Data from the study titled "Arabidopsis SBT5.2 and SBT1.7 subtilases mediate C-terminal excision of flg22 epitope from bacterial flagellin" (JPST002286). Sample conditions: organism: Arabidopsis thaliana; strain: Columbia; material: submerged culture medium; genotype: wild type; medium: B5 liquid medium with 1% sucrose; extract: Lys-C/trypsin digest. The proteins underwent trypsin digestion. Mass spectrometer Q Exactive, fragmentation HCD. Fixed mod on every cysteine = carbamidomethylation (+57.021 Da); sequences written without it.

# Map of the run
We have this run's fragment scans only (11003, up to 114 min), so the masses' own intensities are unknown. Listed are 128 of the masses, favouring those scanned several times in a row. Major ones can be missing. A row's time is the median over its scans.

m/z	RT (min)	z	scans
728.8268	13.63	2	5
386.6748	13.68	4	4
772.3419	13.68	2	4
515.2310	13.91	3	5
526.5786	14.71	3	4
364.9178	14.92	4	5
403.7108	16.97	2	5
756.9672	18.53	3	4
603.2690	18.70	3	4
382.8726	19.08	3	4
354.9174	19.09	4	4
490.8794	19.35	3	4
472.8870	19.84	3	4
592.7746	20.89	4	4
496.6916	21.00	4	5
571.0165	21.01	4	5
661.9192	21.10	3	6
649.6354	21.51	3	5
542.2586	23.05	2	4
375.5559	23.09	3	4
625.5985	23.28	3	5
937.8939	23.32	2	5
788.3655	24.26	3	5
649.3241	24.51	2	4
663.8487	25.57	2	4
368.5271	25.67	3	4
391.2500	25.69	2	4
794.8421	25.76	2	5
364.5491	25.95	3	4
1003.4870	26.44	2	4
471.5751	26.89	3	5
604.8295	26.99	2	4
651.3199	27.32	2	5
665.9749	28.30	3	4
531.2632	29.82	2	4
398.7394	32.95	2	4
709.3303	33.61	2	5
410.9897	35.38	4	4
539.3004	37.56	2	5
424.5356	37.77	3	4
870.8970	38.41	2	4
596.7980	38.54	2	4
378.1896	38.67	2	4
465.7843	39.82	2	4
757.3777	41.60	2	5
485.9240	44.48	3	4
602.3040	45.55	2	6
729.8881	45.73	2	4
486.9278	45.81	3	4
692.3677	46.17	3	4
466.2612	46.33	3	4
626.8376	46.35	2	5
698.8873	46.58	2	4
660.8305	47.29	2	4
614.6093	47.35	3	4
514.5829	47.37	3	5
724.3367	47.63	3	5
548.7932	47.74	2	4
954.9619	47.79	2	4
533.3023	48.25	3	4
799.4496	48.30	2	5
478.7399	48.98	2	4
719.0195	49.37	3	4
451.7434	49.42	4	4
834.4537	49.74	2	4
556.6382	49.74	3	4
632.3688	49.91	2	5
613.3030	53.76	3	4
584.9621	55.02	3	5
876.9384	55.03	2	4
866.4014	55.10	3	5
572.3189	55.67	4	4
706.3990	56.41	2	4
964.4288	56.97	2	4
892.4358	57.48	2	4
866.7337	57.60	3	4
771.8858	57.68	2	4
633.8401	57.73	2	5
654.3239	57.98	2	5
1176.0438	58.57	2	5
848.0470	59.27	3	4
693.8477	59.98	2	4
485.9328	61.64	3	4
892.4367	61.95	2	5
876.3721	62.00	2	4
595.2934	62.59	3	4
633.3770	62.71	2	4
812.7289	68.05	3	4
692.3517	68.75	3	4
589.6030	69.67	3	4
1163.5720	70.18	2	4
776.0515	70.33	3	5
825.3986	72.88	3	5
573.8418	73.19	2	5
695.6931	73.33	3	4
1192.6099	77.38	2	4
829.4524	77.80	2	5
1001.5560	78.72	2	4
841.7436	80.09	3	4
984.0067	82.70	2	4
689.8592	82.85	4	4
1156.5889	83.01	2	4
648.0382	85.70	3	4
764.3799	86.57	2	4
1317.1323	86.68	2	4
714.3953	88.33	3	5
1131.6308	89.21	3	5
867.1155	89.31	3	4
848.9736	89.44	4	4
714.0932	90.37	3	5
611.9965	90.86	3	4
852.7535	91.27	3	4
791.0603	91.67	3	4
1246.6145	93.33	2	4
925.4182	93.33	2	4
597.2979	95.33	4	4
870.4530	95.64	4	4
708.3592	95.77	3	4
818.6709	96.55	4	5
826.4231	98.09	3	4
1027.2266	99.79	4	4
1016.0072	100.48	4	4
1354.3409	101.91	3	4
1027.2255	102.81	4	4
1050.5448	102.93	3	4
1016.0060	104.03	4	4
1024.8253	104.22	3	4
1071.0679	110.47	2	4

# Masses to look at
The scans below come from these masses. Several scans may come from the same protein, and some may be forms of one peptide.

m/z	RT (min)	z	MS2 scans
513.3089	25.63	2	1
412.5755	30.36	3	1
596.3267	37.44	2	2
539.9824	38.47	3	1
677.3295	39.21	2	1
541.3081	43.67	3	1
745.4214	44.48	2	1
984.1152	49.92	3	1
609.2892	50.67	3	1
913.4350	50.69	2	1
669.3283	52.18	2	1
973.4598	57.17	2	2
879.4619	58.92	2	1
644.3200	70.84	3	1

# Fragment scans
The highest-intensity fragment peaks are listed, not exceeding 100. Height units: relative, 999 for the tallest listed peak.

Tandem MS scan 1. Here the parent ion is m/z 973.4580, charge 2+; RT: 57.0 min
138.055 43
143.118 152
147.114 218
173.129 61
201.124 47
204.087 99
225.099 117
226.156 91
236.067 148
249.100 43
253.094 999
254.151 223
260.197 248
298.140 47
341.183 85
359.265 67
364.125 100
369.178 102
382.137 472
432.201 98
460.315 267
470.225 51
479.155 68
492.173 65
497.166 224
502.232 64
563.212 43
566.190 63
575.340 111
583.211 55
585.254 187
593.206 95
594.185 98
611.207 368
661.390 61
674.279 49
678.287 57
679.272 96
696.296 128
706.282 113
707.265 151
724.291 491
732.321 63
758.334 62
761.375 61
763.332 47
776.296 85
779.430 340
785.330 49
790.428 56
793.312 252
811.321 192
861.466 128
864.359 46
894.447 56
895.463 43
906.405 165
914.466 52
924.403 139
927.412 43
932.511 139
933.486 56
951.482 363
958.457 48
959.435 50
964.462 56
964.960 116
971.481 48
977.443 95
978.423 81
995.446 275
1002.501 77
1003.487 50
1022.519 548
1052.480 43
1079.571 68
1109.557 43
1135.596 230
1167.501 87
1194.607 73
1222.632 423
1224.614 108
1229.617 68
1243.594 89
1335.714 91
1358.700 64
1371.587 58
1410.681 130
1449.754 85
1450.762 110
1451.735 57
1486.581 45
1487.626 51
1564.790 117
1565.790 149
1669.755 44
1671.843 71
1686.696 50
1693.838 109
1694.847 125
Top candidate: DHEDNLSLAGDGFDTVIK 99%
Source protein: Peroxidase 51 (PER51, Q9SZE7, Arabidopsis thaliana)
Interpreted peaks:
147.114,y1
260.197,y2
359.265,y3
460.315,y4
575.340,y5
779.430,y7
894.447,y8
951.482,y9
1022.519,y10
1135.596,y11
1222.632,y12
1335.714,y13
1449.754,y14
1564.790,y15
1693.838,y16
253.094,b2
382.137,b3
497.166,b4
611.207,b5
724.291,b6
811.321,b7
924.403,b8
995.446,b9
1052.480,b10
1167.501,b11
1371.587,b13
364.125,b3-H2O
479.155,b4-H2O
593.206,b5-H2O
594.185,b5-NH3
706.282,b6-H2O
707.265,b6-NH3
793.312,b7-H2O
906.405,b8-H2O
977.443,b9-H2O
978.423,b9-NH3
785.330,b15-H2O++
225.099,a2
583.211,a5
696.296,a6
964.462,prec-H2O++
964.960,prec-NH3++
173.129,int. LS-CO
201.124,int. LS
1450.762,y14 13C
1565.790,y15 13C
1694.847,y16 13C

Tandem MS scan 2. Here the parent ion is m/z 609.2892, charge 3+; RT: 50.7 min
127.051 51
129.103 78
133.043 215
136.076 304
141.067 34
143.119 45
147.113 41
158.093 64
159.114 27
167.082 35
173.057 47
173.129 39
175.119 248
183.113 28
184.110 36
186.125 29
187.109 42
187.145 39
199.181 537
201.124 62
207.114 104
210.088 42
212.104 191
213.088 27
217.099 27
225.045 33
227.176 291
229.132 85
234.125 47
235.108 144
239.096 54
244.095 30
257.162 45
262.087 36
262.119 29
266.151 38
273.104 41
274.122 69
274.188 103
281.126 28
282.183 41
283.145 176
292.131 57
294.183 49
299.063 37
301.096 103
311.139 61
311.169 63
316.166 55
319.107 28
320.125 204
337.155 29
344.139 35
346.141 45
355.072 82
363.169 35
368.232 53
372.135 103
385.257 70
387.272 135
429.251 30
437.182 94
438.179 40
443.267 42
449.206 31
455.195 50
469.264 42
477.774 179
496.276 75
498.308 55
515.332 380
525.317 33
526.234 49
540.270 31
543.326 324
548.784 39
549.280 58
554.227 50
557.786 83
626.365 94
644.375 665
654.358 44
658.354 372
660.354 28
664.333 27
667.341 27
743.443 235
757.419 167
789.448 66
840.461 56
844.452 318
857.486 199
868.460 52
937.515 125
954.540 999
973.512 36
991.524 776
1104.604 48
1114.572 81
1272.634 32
Top candidate: GDFYAGTCPNVEQIVR 99%
Source protein: Peroxidase 51 (PER51, Q9SZE7, Arabidopsis thaliana)
Interpreted peaks:
175.119,y1
274.188,y2
387.272,y3
515.332,y4
644.375,y5
743.443,y6
857.486,y7
429.251,y7++
954.540,y8
477.774,y8++
1114.572,y9
557.786,y9++
1272.634,y11
173.057,b2
320.125,b3
554.227,b5
158.093,y1-NH3
257.162,y2-NH3
498.308,y4-NH3
626.365,y5-H2O
840.461,y7-NH3
937.515,y8-NH3
469.264,y8-NH3++
548.784,y9-H2O++
549.280,y9-NH3++
292.131,a3
526.234,a5
184.110,int. PN-CO
207.114,int. YA-CO
212.104,int. PN
235.108,int. YA
262.087,int. TC
283.145,int. FY-CO
301.096,int. GTC-H2O
311.139,int. FY
319.107,int. GTC
372.135,int. CPN
133.043,immonium C(cam)
136.076,immonium Y
Probably co-isolated: IIFSVDGTPIR (2+, m/z 609.35): b2 227.176, y3 385.257, y5 543.326, y6 658.354, y7 757.419, y8 844.452, y9 991.524, y10 1104.604

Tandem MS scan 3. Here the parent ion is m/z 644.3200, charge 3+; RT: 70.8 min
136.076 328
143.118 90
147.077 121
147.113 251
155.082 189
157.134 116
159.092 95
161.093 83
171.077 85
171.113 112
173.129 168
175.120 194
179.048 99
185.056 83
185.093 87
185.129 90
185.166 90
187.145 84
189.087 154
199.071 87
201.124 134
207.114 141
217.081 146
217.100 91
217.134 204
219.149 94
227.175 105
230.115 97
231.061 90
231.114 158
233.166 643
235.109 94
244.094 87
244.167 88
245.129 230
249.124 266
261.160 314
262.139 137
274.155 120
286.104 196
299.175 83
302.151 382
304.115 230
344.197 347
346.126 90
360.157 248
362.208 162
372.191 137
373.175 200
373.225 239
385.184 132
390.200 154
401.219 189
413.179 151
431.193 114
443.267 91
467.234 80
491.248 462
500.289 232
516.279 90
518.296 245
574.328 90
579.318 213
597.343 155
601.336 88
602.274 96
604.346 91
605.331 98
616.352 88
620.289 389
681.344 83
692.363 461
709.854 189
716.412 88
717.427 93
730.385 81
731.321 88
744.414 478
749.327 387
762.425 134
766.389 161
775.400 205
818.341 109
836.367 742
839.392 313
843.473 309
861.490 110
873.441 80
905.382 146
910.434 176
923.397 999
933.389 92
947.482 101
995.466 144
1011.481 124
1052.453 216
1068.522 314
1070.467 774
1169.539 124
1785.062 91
Top candidate: LFTVGPFVFSSEETQDK 99%
Source protein: Pollen Ole e 1 allergen and extensin family protein (C24_LOCUS11121, A0A5S9X8L7, Arabidopsis thaliana)
Interpreted peaks:
147.113,y1
262.139,y2
390.200,y3
491.248,y4
620.289,y5
749.327,y6
836.367,y7
923.397,y8
1070.467,y9
1169.539,y10
261.160,b2
362.208,b3
518.296,b5
762.425,b7
861.490,b8
372.191,y3-H2O
373.175,y3-NH3
602.274,y5-H2O
731.321,y6-H2O
905.382,y8-H2O
1052.453,y9-H2O
344.197,b3-H2O
443.267,b4-H2O
500.289,b5-H2O
597.343,b6-H2O
744.414,b7-H2O
843.473,b8-H2O
233.166,a2
155.082,int. GP
173.129,int. TV-CO
189.087,int. SE-CO
199.071,int. SE-H2O
201.124,int. TV
207.114,int. FS-CO
217.081,int. SE
217.100,int. FS-H2O
217.134,int. PF-CO
230.115,int. TQ
231.114,int. FT-H2O
235.109,int. FS
244.094,int. QD
245.129,int. PF
249.124,int. FT
286.104,int. SSE-H2O
302.151,int. GPF
304.115,int. SSE
346.126,int. SEE
401.219,int. VGPF

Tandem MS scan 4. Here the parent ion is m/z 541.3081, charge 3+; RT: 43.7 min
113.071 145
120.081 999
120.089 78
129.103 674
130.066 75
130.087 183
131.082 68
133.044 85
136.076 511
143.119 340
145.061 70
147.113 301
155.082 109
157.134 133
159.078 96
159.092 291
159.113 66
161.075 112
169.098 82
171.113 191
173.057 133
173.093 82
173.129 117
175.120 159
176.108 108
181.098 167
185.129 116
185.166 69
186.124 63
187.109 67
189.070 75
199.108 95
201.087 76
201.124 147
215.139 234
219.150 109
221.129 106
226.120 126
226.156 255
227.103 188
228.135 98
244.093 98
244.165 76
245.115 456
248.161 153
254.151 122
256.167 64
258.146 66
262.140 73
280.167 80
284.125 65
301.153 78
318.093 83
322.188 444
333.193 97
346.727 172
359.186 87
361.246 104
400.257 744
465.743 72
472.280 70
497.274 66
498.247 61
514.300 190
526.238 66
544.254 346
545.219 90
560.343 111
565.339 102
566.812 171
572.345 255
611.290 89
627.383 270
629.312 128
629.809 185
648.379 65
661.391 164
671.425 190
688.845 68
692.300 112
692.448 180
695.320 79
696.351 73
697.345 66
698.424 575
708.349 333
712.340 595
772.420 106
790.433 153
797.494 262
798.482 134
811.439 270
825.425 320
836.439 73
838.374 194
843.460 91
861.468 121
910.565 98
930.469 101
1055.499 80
Top candidate: KWNDPAIVALNPGVK 99%
Source protein: Phosphate-binding protein PstS (pstS, Q880A3, Pseudomonas syringae)
Interpreted peaks:
147.113,y1
400.257,y4
514.300,y5
627.383,y6
698.424,y7
797.494,y8
910.565,y9
544.254,b4
712.340,b6
825.425,b7
129.103,y1-H2O
130.087,y1-NH3
497.274,y5-NH3
526.238,b4-H2O
695.320,b6-NH3
254.151,int. PGV
284.125,int. DPA
159.092,immonium W

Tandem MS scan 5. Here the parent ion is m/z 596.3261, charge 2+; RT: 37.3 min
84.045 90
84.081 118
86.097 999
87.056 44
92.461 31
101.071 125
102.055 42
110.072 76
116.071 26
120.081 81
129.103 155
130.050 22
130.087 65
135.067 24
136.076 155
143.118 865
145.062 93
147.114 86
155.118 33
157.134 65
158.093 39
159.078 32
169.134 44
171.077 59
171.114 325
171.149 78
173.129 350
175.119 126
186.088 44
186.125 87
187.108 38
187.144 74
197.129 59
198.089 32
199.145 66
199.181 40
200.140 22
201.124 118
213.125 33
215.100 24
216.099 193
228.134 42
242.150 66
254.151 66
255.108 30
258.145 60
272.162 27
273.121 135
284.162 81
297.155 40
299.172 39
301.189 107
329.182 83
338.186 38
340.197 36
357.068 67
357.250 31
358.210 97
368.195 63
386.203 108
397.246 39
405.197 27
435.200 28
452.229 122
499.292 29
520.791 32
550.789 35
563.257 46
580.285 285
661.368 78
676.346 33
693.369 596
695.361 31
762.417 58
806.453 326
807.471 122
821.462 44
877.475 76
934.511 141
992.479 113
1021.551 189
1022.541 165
Top candidate: GISGAILQNYR 99%
Source protein: Pollen Ole e 1 allergen and extensin family protein (C24_LOCUS11121, A0A5S9X8L7, Arabidopsis thaliana)
Interpreted peaks:
175.119,y1
338.186,y2
452.229,y3
580.285,y4
693.369,y5
806.453,y6
934.511,y8
1021.551,y9
171.114,b2
258.145,b3
386.203,b5
499.292,b6
158.093,y1-NH3
435.200,y3-NH3
563.257,y4-NH3
676.346,y5-NH3
297.155,b4-H2O
368.195,b5-H2O
143.118,a2
358.210,a5
145.062,int. SG
173.129,int. IS-CO
198.089,int. SGA-H2O
201.124,int. IS
216.099,int. SGA
242.150,int. LQ
329.182,int. ISGA
84.045,immonium Q-NH3
86.097,immonium L/I
87.056,immonium N
101.071,immonium Q
136.076,immonium Y

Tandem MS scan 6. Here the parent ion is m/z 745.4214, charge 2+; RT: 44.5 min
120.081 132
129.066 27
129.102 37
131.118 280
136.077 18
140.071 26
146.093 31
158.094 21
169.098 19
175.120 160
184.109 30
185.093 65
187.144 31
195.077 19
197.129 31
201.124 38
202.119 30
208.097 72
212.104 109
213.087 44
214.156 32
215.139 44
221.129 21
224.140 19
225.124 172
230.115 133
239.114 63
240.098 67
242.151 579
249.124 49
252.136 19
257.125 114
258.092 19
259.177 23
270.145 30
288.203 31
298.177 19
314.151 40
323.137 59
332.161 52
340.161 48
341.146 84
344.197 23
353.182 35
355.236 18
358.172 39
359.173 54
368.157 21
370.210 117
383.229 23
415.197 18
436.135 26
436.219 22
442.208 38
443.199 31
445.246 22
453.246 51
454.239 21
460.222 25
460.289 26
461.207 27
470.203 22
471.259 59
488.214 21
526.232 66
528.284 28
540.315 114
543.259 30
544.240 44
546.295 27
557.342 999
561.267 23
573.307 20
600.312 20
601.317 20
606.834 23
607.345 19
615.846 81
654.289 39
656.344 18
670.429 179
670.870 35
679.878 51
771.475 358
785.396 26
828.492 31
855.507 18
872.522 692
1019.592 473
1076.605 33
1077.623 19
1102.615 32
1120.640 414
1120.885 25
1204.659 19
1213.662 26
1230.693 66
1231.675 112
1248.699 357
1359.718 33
Top candidate: IQQTFTTIPATLR 99%
Source protein: Peroxidase 51 (PER51, Q9SZE7, Arabidopsis thaliana)
Interpreted peaks:
175.120,y1
288.203,y2
460.289,y4
557.342,y5
670.429,y6
771.475,y7
872.522,y8
1019.592,y9
1120.640,y10
1248.699,y11
242.151,b2
370.210,b3
471.259,b4
158.094,y1-NH3
540.315,y5-NH3
1230.693,y11-H2O
1231.675,y11-NH3
615.846,y11-H2O++
679.878,y12-H2O++
224.140,b2-H2O
225.124,b2-NH3
353.182,b3-NH3
453.246,b4-H2O
600.312,b5-H2O
214.156,a2
169.098,int. PA
187.144,int. TI-CO
197.129,int. TI-H2O
202.119,int. QT-CO
212.104,int. QT-H2O
215.139,int. TI
221.129,int. TF-CO
230.115,int. QT
249.124,int. TF
252.136,int. PAT-H2O
257.125,int. QQ
270.145,int. PAT
340.161,int. QQT-H2O
358.172,int. QQT
383.229,int. TIPA
120.081,immonium F

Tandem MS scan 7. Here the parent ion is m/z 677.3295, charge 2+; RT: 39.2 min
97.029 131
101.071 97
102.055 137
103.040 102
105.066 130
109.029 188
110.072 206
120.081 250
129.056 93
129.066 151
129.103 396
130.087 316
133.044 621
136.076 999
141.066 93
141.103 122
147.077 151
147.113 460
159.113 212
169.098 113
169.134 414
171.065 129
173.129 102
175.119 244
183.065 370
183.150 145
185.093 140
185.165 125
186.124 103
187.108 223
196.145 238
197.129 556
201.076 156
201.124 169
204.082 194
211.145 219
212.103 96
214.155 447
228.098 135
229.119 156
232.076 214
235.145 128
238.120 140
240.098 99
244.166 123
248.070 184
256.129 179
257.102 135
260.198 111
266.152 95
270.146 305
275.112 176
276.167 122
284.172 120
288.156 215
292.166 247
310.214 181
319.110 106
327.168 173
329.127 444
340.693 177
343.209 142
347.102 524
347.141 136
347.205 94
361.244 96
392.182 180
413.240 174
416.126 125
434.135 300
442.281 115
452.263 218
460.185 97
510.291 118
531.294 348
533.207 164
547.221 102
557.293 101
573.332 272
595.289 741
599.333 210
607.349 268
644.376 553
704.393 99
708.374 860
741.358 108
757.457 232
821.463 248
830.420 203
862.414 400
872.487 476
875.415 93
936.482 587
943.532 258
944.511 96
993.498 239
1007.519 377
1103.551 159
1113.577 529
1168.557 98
Top candidate: VSCADILTM[Oxidation]ATR 99%
Source protein: Peroxidase 51 (PER51, Q9SZE7, Arabidopsis thaliana) (or a close relative)
Interpreted peaks:
175.119,y1
276.167,y2
347.205,y3
595.289,y5
708.374,y6
821.463,y7
936.482,y8
1007.519,y9
187.108,b2
347.141,b3
533.207,b5
531.294,y5-CH4SO
644.376,y6-CH4SO
757.457,y7-CH4SO
872.487,y8-CH4SO
1103.551,y10-CH4SO
169.098,b2-H2O
329.127,b3-H2O
741.358,b7-H2O
159.113,a2
319.110,int. SCA
347.102,int. CAD
413.240,int. ADIL
434.135,int. SCAD
460.185,int. CADI
133.044,immonium C(cam)

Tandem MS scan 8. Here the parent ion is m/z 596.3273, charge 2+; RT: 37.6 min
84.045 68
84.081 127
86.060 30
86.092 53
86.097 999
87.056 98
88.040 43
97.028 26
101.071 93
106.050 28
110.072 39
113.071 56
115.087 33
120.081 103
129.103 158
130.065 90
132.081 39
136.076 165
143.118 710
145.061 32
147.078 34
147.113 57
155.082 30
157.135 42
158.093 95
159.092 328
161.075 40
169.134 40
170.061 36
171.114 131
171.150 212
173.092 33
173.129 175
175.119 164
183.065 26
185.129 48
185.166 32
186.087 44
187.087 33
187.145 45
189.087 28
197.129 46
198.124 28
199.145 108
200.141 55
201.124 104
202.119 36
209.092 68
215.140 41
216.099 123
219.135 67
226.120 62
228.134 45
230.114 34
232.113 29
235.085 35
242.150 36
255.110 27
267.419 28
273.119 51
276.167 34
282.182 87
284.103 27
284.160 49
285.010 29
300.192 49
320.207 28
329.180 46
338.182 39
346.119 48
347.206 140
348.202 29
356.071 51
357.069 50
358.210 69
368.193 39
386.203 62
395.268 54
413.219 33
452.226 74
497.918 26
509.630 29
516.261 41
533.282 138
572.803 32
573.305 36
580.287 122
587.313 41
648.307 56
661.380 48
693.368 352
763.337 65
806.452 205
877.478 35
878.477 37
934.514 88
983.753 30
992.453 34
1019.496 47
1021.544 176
The same precursor as scan 5 and at about the same time. Recurring here: that scan's y1, y2, y3, y4, y5, y6, y8 and y9.
Top candidate: GISGAILQNYR 99%
Source protein: Pollen Ole e 1 allergen and extensin family protein (C24_LOCUS11121, A0A5S9X8L7, Arabidopsis thaliana)
Interpreted peaks:
175.119,y1
338.182,y2
452.226,y3
580.287,y4
693.368,y5
806.452,y6
934.514,y8
1021.544,y9
171.114,b2
386.203,b5
158.093,y1-NH3
368.193,b5-H2O
143.118,a2
358.210,a5
145.061,int. SG
157.135,int. AI-CO
173.129,int. IS-CO
185.129,int. AI
201.124,int. IS
216.099,int. SGA
242.150,int. LQ
329.180,int. ISGA
84.045,immonium Q-NH3
86.097,immonium L/I
87.056,immonium N
101.071,immonium Q
136.076,immonium Y

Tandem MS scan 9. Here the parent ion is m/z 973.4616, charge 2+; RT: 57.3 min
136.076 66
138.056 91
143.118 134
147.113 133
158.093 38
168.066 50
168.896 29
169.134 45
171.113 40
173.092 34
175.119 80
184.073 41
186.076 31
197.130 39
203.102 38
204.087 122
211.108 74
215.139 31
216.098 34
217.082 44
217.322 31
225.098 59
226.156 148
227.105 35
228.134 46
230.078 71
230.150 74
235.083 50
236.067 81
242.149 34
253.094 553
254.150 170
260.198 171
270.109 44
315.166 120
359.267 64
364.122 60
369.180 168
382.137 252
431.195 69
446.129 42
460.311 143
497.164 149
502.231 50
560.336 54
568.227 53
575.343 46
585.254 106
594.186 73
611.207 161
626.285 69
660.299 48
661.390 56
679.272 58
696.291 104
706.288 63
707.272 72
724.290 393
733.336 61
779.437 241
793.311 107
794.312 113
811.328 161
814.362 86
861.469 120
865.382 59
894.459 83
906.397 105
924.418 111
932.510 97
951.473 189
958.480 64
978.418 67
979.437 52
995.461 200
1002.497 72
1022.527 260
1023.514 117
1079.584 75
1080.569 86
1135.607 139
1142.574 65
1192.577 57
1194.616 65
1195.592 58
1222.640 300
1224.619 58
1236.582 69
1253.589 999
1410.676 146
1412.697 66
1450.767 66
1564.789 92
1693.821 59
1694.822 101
Same precursor as scan 1 and at about the same time. Recurring here: that scan's y7, y8, y9, y10, y11, y12, y15 and y16.
Top candidate: DHEDNLSLAGDGFDTVIK 99%
Source protein: Peroxidase 51 (PER51, Q9SZE7, Arabidopsis thaliana)
Interpreted peaks:
147.113,y1
260.198,y2
359.267,y3
460.311,y4
575.343,y5
779.437,y7
894.459,y8
951.473,y9
1022.527,y10
1135.607,y11
1222.640,y12
1564.789,y15
1693.821,y16
253.094,b2
382.137,b3
497.164,b4
611.207,b5
724.290,b6
811.328,b7
924.418,b8
995.461,b9
235.083,b2-H2O
364.122,b3-H2O
594.186,b5-NH3
706.288,b6-H2O
707.272,b6-NH3
793.311,b7-H2O
906.397,b8-H2O
978.418,b9-NH3
225.098,a2
217.082,int. DT
228.134,int. NL
230.078,int. DN
242.149,int. LAG
315.166,int. NLS
1694.822,y16 13C

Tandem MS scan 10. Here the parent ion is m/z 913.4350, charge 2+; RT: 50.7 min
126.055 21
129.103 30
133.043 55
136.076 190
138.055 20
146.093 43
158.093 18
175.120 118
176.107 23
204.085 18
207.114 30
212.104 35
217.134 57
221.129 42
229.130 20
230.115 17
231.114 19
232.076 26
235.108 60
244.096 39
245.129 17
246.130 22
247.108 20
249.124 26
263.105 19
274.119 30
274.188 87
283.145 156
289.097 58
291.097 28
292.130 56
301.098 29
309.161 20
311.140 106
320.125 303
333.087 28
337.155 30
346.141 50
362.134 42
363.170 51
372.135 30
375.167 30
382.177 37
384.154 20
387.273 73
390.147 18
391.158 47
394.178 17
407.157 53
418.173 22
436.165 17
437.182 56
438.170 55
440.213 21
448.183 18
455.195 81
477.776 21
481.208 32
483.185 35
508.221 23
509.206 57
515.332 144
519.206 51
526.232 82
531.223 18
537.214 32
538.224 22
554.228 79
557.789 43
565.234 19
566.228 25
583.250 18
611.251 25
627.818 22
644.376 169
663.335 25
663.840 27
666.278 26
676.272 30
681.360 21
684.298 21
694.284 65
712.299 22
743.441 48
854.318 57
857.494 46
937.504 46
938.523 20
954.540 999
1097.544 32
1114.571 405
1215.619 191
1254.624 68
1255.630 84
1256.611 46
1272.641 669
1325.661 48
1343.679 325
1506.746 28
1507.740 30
The same neutral mass as scan 2, in a different charge state and at about the same time. The peaks in common include scan 2's y5, y6, y7, y8, y8++, y9, y9++ and y11.
Top candidate: GDFYAGTCPNVEQIVR 99%
Source protein: Peroxidase 51 (PER51, Q9SZE7, Arabidopsis thaliana)
Interpreted peaks:
175.120,y1
274.188,y2
387.273,y3
515.332,y4
644.376,y5
743.441,y6
857.494,y7
954.540,y8
477.776,y8++
1114.571,y9
557.789,y9++
1215.619,y10
1272.641,y11
1343.679,y12
1506.746,y13
320.125,b3
483.185,b4
554.228,b5
611.251,b6
712.299,b7
158.093,y1-NH3
1097.544,y9-NH3
1254.624,y11-H2O
627.818,y11-H2O++
1325.661,y12-H2O
663.335,y12-H2O++
694.284,b7-H2O
854.318,b8-H2O
292.130,a3
455.195,a4
526.232,a5
583.250,a6
684.298,a7
207.114,int. YA-CO
212.104,int. PN
230.115,int. AGT
235.108,int. YA
263.105,int. DF
283.145,int. FY-CO
311.140,int. FY
372.135,int. CPN
382.177,int. FYA
390.147,int. AGTC
440.213,int. PNVE
681.360,int. PNVEQI
133.043,immonium C(cam)
136.076,immonium Y
663.840,y12-H2O++ 13C
1255.630,y11-H2O 13C
1507.740,y13 13C

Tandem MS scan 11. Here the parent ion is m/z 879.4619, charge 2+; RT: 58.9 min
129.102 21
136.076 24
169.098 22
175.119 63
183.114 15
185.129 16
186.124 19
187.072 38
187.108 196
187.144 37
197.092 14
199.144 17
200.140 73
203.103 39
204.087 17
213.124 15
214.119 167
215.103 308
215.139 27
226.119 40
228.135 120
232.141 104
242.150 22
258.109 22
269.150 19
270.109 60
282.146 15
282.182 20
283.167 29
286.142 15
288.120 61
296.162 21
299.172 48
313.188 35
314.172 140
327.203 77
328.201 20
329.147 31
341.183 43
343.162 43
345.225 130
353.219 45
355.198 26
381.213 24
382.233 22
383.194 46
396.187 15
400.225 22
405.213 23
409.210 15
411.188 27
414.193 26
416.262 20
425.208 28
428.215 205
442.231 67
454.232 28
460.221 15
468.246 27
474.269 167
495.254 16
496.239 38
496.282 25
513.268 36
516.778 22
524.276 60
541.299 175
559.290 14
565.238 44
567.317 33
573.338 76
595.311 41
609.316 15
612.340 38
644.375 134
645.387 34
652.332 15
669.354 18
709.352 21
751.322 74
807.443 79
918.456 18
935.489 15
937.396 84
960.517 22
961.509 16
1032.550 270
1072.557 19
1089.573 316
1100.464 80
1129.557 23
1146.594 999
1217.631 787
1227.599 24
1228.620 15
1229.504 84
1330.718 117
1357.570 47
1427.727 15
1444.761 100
Top candidate: DVVNLAGGPQYAVELGR 99%
Source protein: Peroxidase 51 (PER51, Q9SZE7, Arabidopsis thaliana)
Interpreted peaks:
175.119,y1
232.141,y2
345.225,y3
474.269,y4
573.338,y5
644.375,y6
807.443,y7
935.489,y8
1032.550,y9
516.778,y9++
1089.573,y10
1146.594,y11
1217.631,y12
609.316,y12++
1330.718,y13
1444.761,y14
215.103,b2
314.172,b3
428.215,b4
541.299,b5
612.340,b6
669.354,b7
328.201,y3-NH3
1129.557,y11-NH3
1427.727,y14-NH3
197.092,b2-H2O
296.162,b3-H2O
411.188,b4-NH3
524.276,b5-NH3
595.311,b6-NH3
652.332,b7-NH3
709.352,b8-NH3
187.108,a2
185.129,int. LA
186.124,int. VN-CO
199.144,int. VV
200.140,int. NL-CO
214.119,int. VN
226.119,int. PQ
228.135,int. NL
242.150,int. LAG
299.172,int. NLA
313.188,int. VVN
327.203,int. VNL
460.221,int. PQYA
559.290,int. PQYAV
136.076,immonium Y
Probably co-isolated: GETLQEYWWCTER (2+, m/z 879.38): b2 187.072, b3 288.120, y3 405.213, y4 565.238, y5 751.322, y6 937.396, y7 1100.464, y8 1229.504, y9 1357.570

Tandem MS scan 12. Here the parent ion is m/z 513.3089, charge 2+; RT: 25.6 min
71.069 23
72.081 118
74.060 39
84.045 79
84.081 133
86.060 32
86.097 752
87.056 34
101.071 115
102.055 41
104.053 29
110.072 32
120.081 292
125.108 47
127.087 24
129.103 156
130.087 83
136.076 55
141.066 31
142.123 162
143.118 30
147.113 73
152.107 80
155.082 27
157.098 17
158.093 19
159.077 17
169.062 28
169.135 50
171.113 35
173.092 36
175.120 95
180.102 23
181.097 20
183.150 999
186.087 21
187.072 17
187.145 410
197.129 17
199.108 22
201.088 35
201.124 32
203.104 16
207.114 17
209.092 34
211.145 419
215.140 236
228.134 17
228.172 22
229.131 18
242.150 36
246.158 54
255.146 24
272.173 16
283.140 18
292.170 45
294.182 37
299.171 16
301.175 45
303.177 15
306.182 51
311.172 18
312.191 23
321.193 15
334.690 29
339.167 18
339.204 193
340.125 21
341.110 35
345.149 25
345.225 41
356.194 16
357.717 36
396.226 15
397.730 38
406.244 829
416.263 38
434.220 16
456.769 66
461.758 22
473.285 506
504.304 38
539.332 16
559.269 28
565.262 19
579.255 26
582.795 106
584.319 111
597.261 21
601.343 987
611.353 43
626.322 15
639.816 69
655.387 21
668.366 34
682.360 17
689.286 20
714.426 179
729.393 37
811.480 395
Top candidate: LTPIQGAVAR 99%
Source protein: Pollen Ole e 1 allergen and extensin family protein (C24_LOCUS11121, A0A5S9X8L7, Arabidopsis thaliana)
Interpreted peaks:
175.120,y1
246.158,y2
345.225,y3
416.263,y4
473.285,y5
601.343,y6
301.175,y6++
714.426,y7
357.717,y7++
811.480,y8
406.244,y8++
456.769,y9++
215.140,b2
312.191,b3
158.093,y1-NH3
229.131,y2-NH3
584.319,y6-NH3
397.730,y8-NH3++
197.129,b2-H2O
294.182,b3-H2O
187.145,a2
504.304,prec-H2O++
143.118,int. AV-CO
171.113,int. AV
181.097,int. TP-H2O
183.150,int. PI-CO
186.087,int. QG
199.108,int. TP
211.145,int. PI
228.134,int. GAV
242.150,int. IQ
299.171,int. IQG
339.204,int. PIQ
356.194,int. QGAV
396.226,int. PIQG
72.081,immonium V
74.060,immonium T
84.045,immonium Q-NH3
86.097,immonium L/I
101.071,immonium Q

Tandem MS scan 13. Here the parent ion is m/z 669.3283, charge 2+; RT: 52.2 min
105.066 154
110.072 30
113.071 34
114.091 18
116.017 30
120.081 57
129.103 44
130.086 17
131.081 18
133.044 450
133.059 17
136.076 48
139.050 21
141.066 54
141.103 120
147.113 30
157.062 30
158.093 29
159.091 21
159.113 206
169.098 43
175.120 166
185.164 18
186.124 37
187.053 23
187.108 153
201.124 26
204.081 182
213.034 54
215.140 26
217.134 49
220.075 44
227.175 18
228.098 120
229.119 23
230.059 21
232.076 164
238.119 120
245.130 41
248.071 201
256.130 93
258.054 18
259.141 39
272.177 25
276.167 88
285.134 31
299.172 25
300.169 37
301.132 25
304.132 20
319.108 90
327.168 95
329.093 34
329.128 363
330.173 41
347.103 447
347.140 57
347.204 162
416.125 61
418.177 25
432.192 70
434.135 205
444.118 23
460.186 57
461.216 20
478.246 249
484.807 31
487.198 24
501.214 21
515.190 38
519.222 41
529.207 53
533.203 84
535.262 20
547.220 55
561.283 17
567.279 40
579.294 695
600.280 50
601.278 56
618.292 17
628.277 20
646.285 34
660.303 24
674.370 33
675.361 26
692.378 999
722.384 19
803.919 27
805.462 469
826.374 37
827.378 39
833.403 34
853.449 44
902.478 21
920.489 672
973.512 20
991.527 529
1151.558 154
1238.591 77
Compared with scan 7, this peptide measures about 16.00 Da lighter. Recurring here: scan 7's b2, b3, b5, y1, y2 and y3. Moved by the same mass: that scan's y5 to 579.294, y6 to 692.378, y7 to 805.462, y8 to 920.489, y9 to 991.527.
Top candidate: VSCADILTMATR 99%
Source protein: Peroxidase 51 (PER51, Q9SZE7, Arabidopsis thaliana) (or a close relative)
Interpreted peaks:
175.120,y1
276.167,y2
347.204,y3
478.246,y4
579.294,y5
692.378,y6
805.462,y7
920.489,y8
991.527,y9
1151.558,y10
1238.591,y11
187.108,b2
347.140,b3
418.177,b4
533.203,b5
646.285,b6
158.093,y1-NH3
259.141,y2-NH3
461.216,y4-NH3
561.283,y5-H2O
674.370,y6-H2O
902.478,y8-H2O
973.512,y9-H2O
567.279,y10-H2O++
169.098,b2-H2O
329.128,b3-H2O
515.190,b5-H2O
628.277,b6-H2O
159.113,a2
618.292,a6
201.124,int. DI-CO
204.081,int. CA-CO
215.140,int. LT
220.075,int. SC-CO
227.175,int. IL
229.119,int. DI
230.059,int. SC-H2O
232.076,int. CA
248.071,int. SC
304.132,int. TMA
319.108,int. SCA
347.103,int. CAD
434.135,int. SCAD
460.186,int. CADI
133.044,immonium C(cam)

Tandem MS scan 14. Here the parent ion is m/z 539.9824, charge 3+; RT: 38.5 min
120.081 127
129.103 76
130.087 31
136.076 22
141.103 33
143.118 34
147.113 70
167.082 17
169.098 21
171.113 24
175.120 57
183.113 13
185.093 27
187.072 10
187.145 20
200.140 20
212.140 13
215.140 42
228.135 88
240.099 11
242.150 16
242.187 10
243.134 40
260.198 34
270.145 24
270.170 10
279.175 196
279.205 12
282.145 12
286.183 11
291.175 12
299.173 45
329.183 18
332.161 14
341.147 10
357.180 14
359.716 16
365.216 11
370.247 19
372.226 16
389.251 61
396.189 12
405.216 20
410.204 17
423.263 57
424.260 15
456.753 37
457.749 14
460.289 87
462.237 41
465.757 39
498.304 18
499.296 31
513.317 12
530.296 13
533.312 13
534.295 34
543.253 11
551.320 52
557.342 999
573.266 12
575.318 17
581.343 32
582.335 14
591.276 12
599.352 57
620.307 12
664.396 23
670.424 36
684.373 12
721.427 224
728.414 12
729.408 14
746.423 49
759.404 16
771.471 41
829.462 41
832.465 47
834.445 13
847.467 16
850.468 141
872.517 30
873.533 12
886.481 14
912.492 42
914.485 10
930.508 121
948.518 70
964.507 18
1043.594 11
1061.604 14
Against scan 6, this peptide measures about 128.10 Da heavier. The peaks in common include scan 6's y1, y4, y5, y6, y7 and y8. Shifted by that mass: scan 6's b2 to 370.247 (b3 here), b3 to 498.304 (b4 here), b4 to 599.352 (b5 here).
Top candidate: KIQQTFTTIPATLR 99%
Source protein: Peroxidase 51 (PER51, Q9SZE7, Arabidopsis thaliana)
Interpreted peaks:
175.120,y1
389.251,y3
460.289,y4
557.342,y5
279.175,y5++
670.424,y6
771.471,y7
872.517,y8
242.187,b2
370.247,b3
498.304,b4
599.352,b5
746.423,b6
847.467,b7
948.518,b8
1061.604,b9
372.226,y3-NH3
270.170,y5-H2O++
581.343,b5-H2O
291.175,b5-H2O++
728.414,b6-H2O
829.462,b7-H2O
930.508,b8-H2O
465.757,b8-H2O++
1043.594,b9-H2O
141.103,int. PA-CO
169.098,int. PA
187.145,int. TI-CO
215.140,int. TI
242.150,int. IQ
270.145,int. PAT
120.081,immonium F
Probably co-isolated: GGLEGIQYIK (2+, m/z 539.30): y1 147.113, b3 228.135, y2 260.198, b4 357.180, y3 423.263, y4 551.320, y6 721.427, y7 850.468

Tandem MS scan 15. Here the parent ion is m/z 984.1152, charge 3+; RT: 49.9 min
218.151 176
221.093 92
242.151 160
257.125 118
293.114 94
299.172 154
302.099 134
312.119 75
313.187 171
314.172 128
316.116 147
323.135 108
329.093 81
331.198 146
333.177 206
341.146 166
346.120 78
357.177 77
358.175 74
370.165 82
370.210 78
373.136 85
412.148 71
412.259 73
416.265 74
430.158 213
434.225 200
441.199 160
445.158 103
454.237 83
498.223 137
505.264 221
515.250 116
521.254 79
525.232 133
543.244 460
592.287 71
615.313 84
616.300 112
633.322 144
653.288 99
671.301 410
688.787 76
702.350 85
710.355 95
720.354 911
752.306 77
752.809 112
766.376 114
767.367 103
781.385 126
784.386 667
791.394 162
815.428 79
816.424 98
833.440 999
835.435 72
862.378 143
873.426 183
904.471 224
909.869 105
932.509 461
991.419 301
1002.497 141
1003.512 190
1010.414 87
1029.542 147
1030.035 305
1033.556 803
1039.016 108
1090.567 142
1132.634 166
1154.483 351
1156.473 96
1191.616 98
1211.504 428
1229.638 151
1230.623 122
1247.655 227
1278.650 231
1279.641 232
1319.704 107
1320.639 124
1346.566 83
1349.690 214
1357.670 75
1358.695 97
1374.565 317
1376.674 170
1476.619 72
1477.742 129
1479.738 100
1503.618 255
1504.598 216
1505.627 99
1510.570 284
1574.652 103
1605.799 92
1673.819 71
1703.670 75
Top candidate: VTCERTDEYGYEAEDVTVLSQATDAK 99%
Source protein: Pollen Ole e 1 allergen and extensin family protein (C24_LOCUS11121, A0A5S9X8L7, Arabidopsis thaliana)
Interpreted peaks:
218.151,y2
333.177,y3
434.225,y4
505.264,y5
633.322,y6
720.354,y7
833.440,y8
932.509,y9
1033.556,y10
1132.634,y11
1247.655,y12
862.378,b7
991.419,b8
1154.483,b9
1211.504,b10
1374.565,b11
1503.618,b12
752.306,b12++
1574.652,b13
909.869,b15++
615.313,y6-H2O
616.300,y6-NH3
702.350,y7-H2O
815.428,y8-H2O
1229.638,y12-H2O
1230.623,y12-NH3
1358.695,y13-H2O
1346.566,a11
221.093,int. YG
293.114,int. EY
316.116,int. AED
445.158,int. EAED
752.809,b12++ 13C

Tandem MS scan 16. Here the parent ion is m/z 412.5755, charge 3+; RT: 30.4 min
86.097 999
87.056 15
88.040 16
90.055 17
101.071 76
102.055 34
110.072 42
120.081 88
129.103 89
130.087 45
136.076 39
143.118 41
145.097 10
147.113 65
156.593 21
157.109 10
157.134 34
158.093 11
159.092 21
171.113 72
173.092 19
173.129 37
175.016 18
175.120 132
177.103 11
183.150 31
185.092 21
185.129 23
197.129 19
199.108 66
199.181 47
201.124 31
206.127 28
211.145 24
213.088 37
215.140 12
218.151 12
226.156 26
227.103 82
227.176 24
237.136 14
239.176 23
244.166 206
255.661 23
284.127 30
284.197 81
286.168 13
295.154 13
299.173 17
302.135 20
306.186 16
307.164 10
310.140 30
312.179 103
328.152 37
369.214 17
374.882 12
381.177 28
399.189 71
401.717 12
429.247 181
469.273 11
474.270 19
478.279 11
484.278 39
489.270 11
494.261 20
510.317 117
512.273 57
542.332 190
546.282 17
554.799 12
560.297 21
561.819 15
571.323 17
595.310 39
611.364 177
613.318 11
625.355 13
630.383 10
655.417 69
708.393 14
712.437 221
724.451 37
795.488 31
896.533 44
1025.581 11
Top candidate: LPETAITVVHR 99%
Source protein: Phosphate-binding protein PstS (pstS, Q880A3, Pseudomonas syringae)
Interpreted peaks:
175.120,y1
312.179,y2
156.593,y2++
206.127,y3++
510.317,y4
255.661,y4++
611.364,y5
306.186,y5++
724.451,y6
795.488,y7
896.533,y8
1025.581,y9
561.819,y10++
374.882,y10+++
211.145,b2
512.273,b5
625.355,b6
157.109,y1-H2O
158.093,y1-NH3
295.154,y2-NH3
494.261,b5-H2O
708.393,b7-H2O
183.150,a2
484.278,a5
145.097,int. TA-CO
157.134,int. AI-CO
173.092,int. TA
173.129,int. TV-CO
185.129,int. AI
197.129,int. IT-H2O
199.108,int. PE-CO
201.124,int. TV
215.140,int. IT
227.103,int. PE
237.136,int. VH
284.127,int. ETA-H2O
302.135,int. ETA
310.140,int. PET-H2O
328.152,int. PET
399.189,int. PETA
613.318,int. PETAIT
86.097,immonium L/I
102.055,immonium E
110.072,immonium H
Probably co-isolated: LGLLGQPK (2+, m/z 413.26): y1 147.113, b2 171.113, y2 244.166, b3 284.197, y4 429.247, y5 542.332, y6 655.417, y7 712.437

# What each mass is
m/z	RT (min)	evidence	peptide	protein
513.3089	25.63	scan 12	LTPIQGAVAR	Pollen Ole e 1 allergen and extensin family protein (A0A5S9X8L7)
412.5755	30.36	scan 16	LPETAITVVHR	pstS
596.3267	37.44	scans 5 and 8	GISGAILQNYR	Pollen Ole e 1 allergen and extensin family protein (A0A5S9X8L7)
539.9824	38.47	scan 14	KIQQTFTTIPATLR	PER51
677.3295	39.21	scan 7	VSCADILTM[Oxidation]ATR	PER51 (or a close relative)
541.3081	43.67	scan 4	KWNDPAIVALNPGVK	pstS
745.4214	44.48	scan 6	IQQTFTTIPATLR	PER51
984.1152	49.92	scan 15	VTCERTDEYGYEAEDVTVLSQATDAK	Pollen Ole e 1 allergen and extensin family protein (A0A5S9X8L7)
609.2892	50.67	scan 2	GDFYAGTCPNVEQIVR	PER51
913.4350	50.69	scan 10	GDFYAGTCPNVEQIVR	PER51
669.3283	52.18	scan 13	VSCADILTMATR	PER51 (or a close relative)
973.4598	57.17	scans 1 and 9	DHEDNLSLAGDGFDTVIK	PER51
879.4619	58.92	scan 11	DVVNLAGGPQYAVELGR	PER51
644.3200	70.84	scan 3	LFTVGPFVFSSEETQDK	Pollen Ole e 1 allergen and extensin family protein (A0A5S9X8L7)

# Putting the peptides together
- Scans 1, 2, 6, 7, 9, 10, 11, 13 and 14: 6 peptides of Peroxidase 51 (PER51, Q9SZE7, Arabidopsis thaliana). These scans cover residues 29-44, 50-63, 91-108 and 123-151 of its 329 residues. 1 of the peptides could also come from a close relative.
- Scans 3, 5, 8, 12 and 15: 4 peptides of Pollen Ole e 1 allergen and extensin family protein (C24_LOCUS11121, A0A5S9X8L7, Arabidopsis thaliana). These scans cover residues 51-86, 131-141 and 151-167 of its 173 residues.
- Scans 4 and 16: 2 peptides of Phosphate-binding protein PstS (pstS, Q880A3, Pseudomonas syringae). These scans cover residues 135-160 of its 341 residues.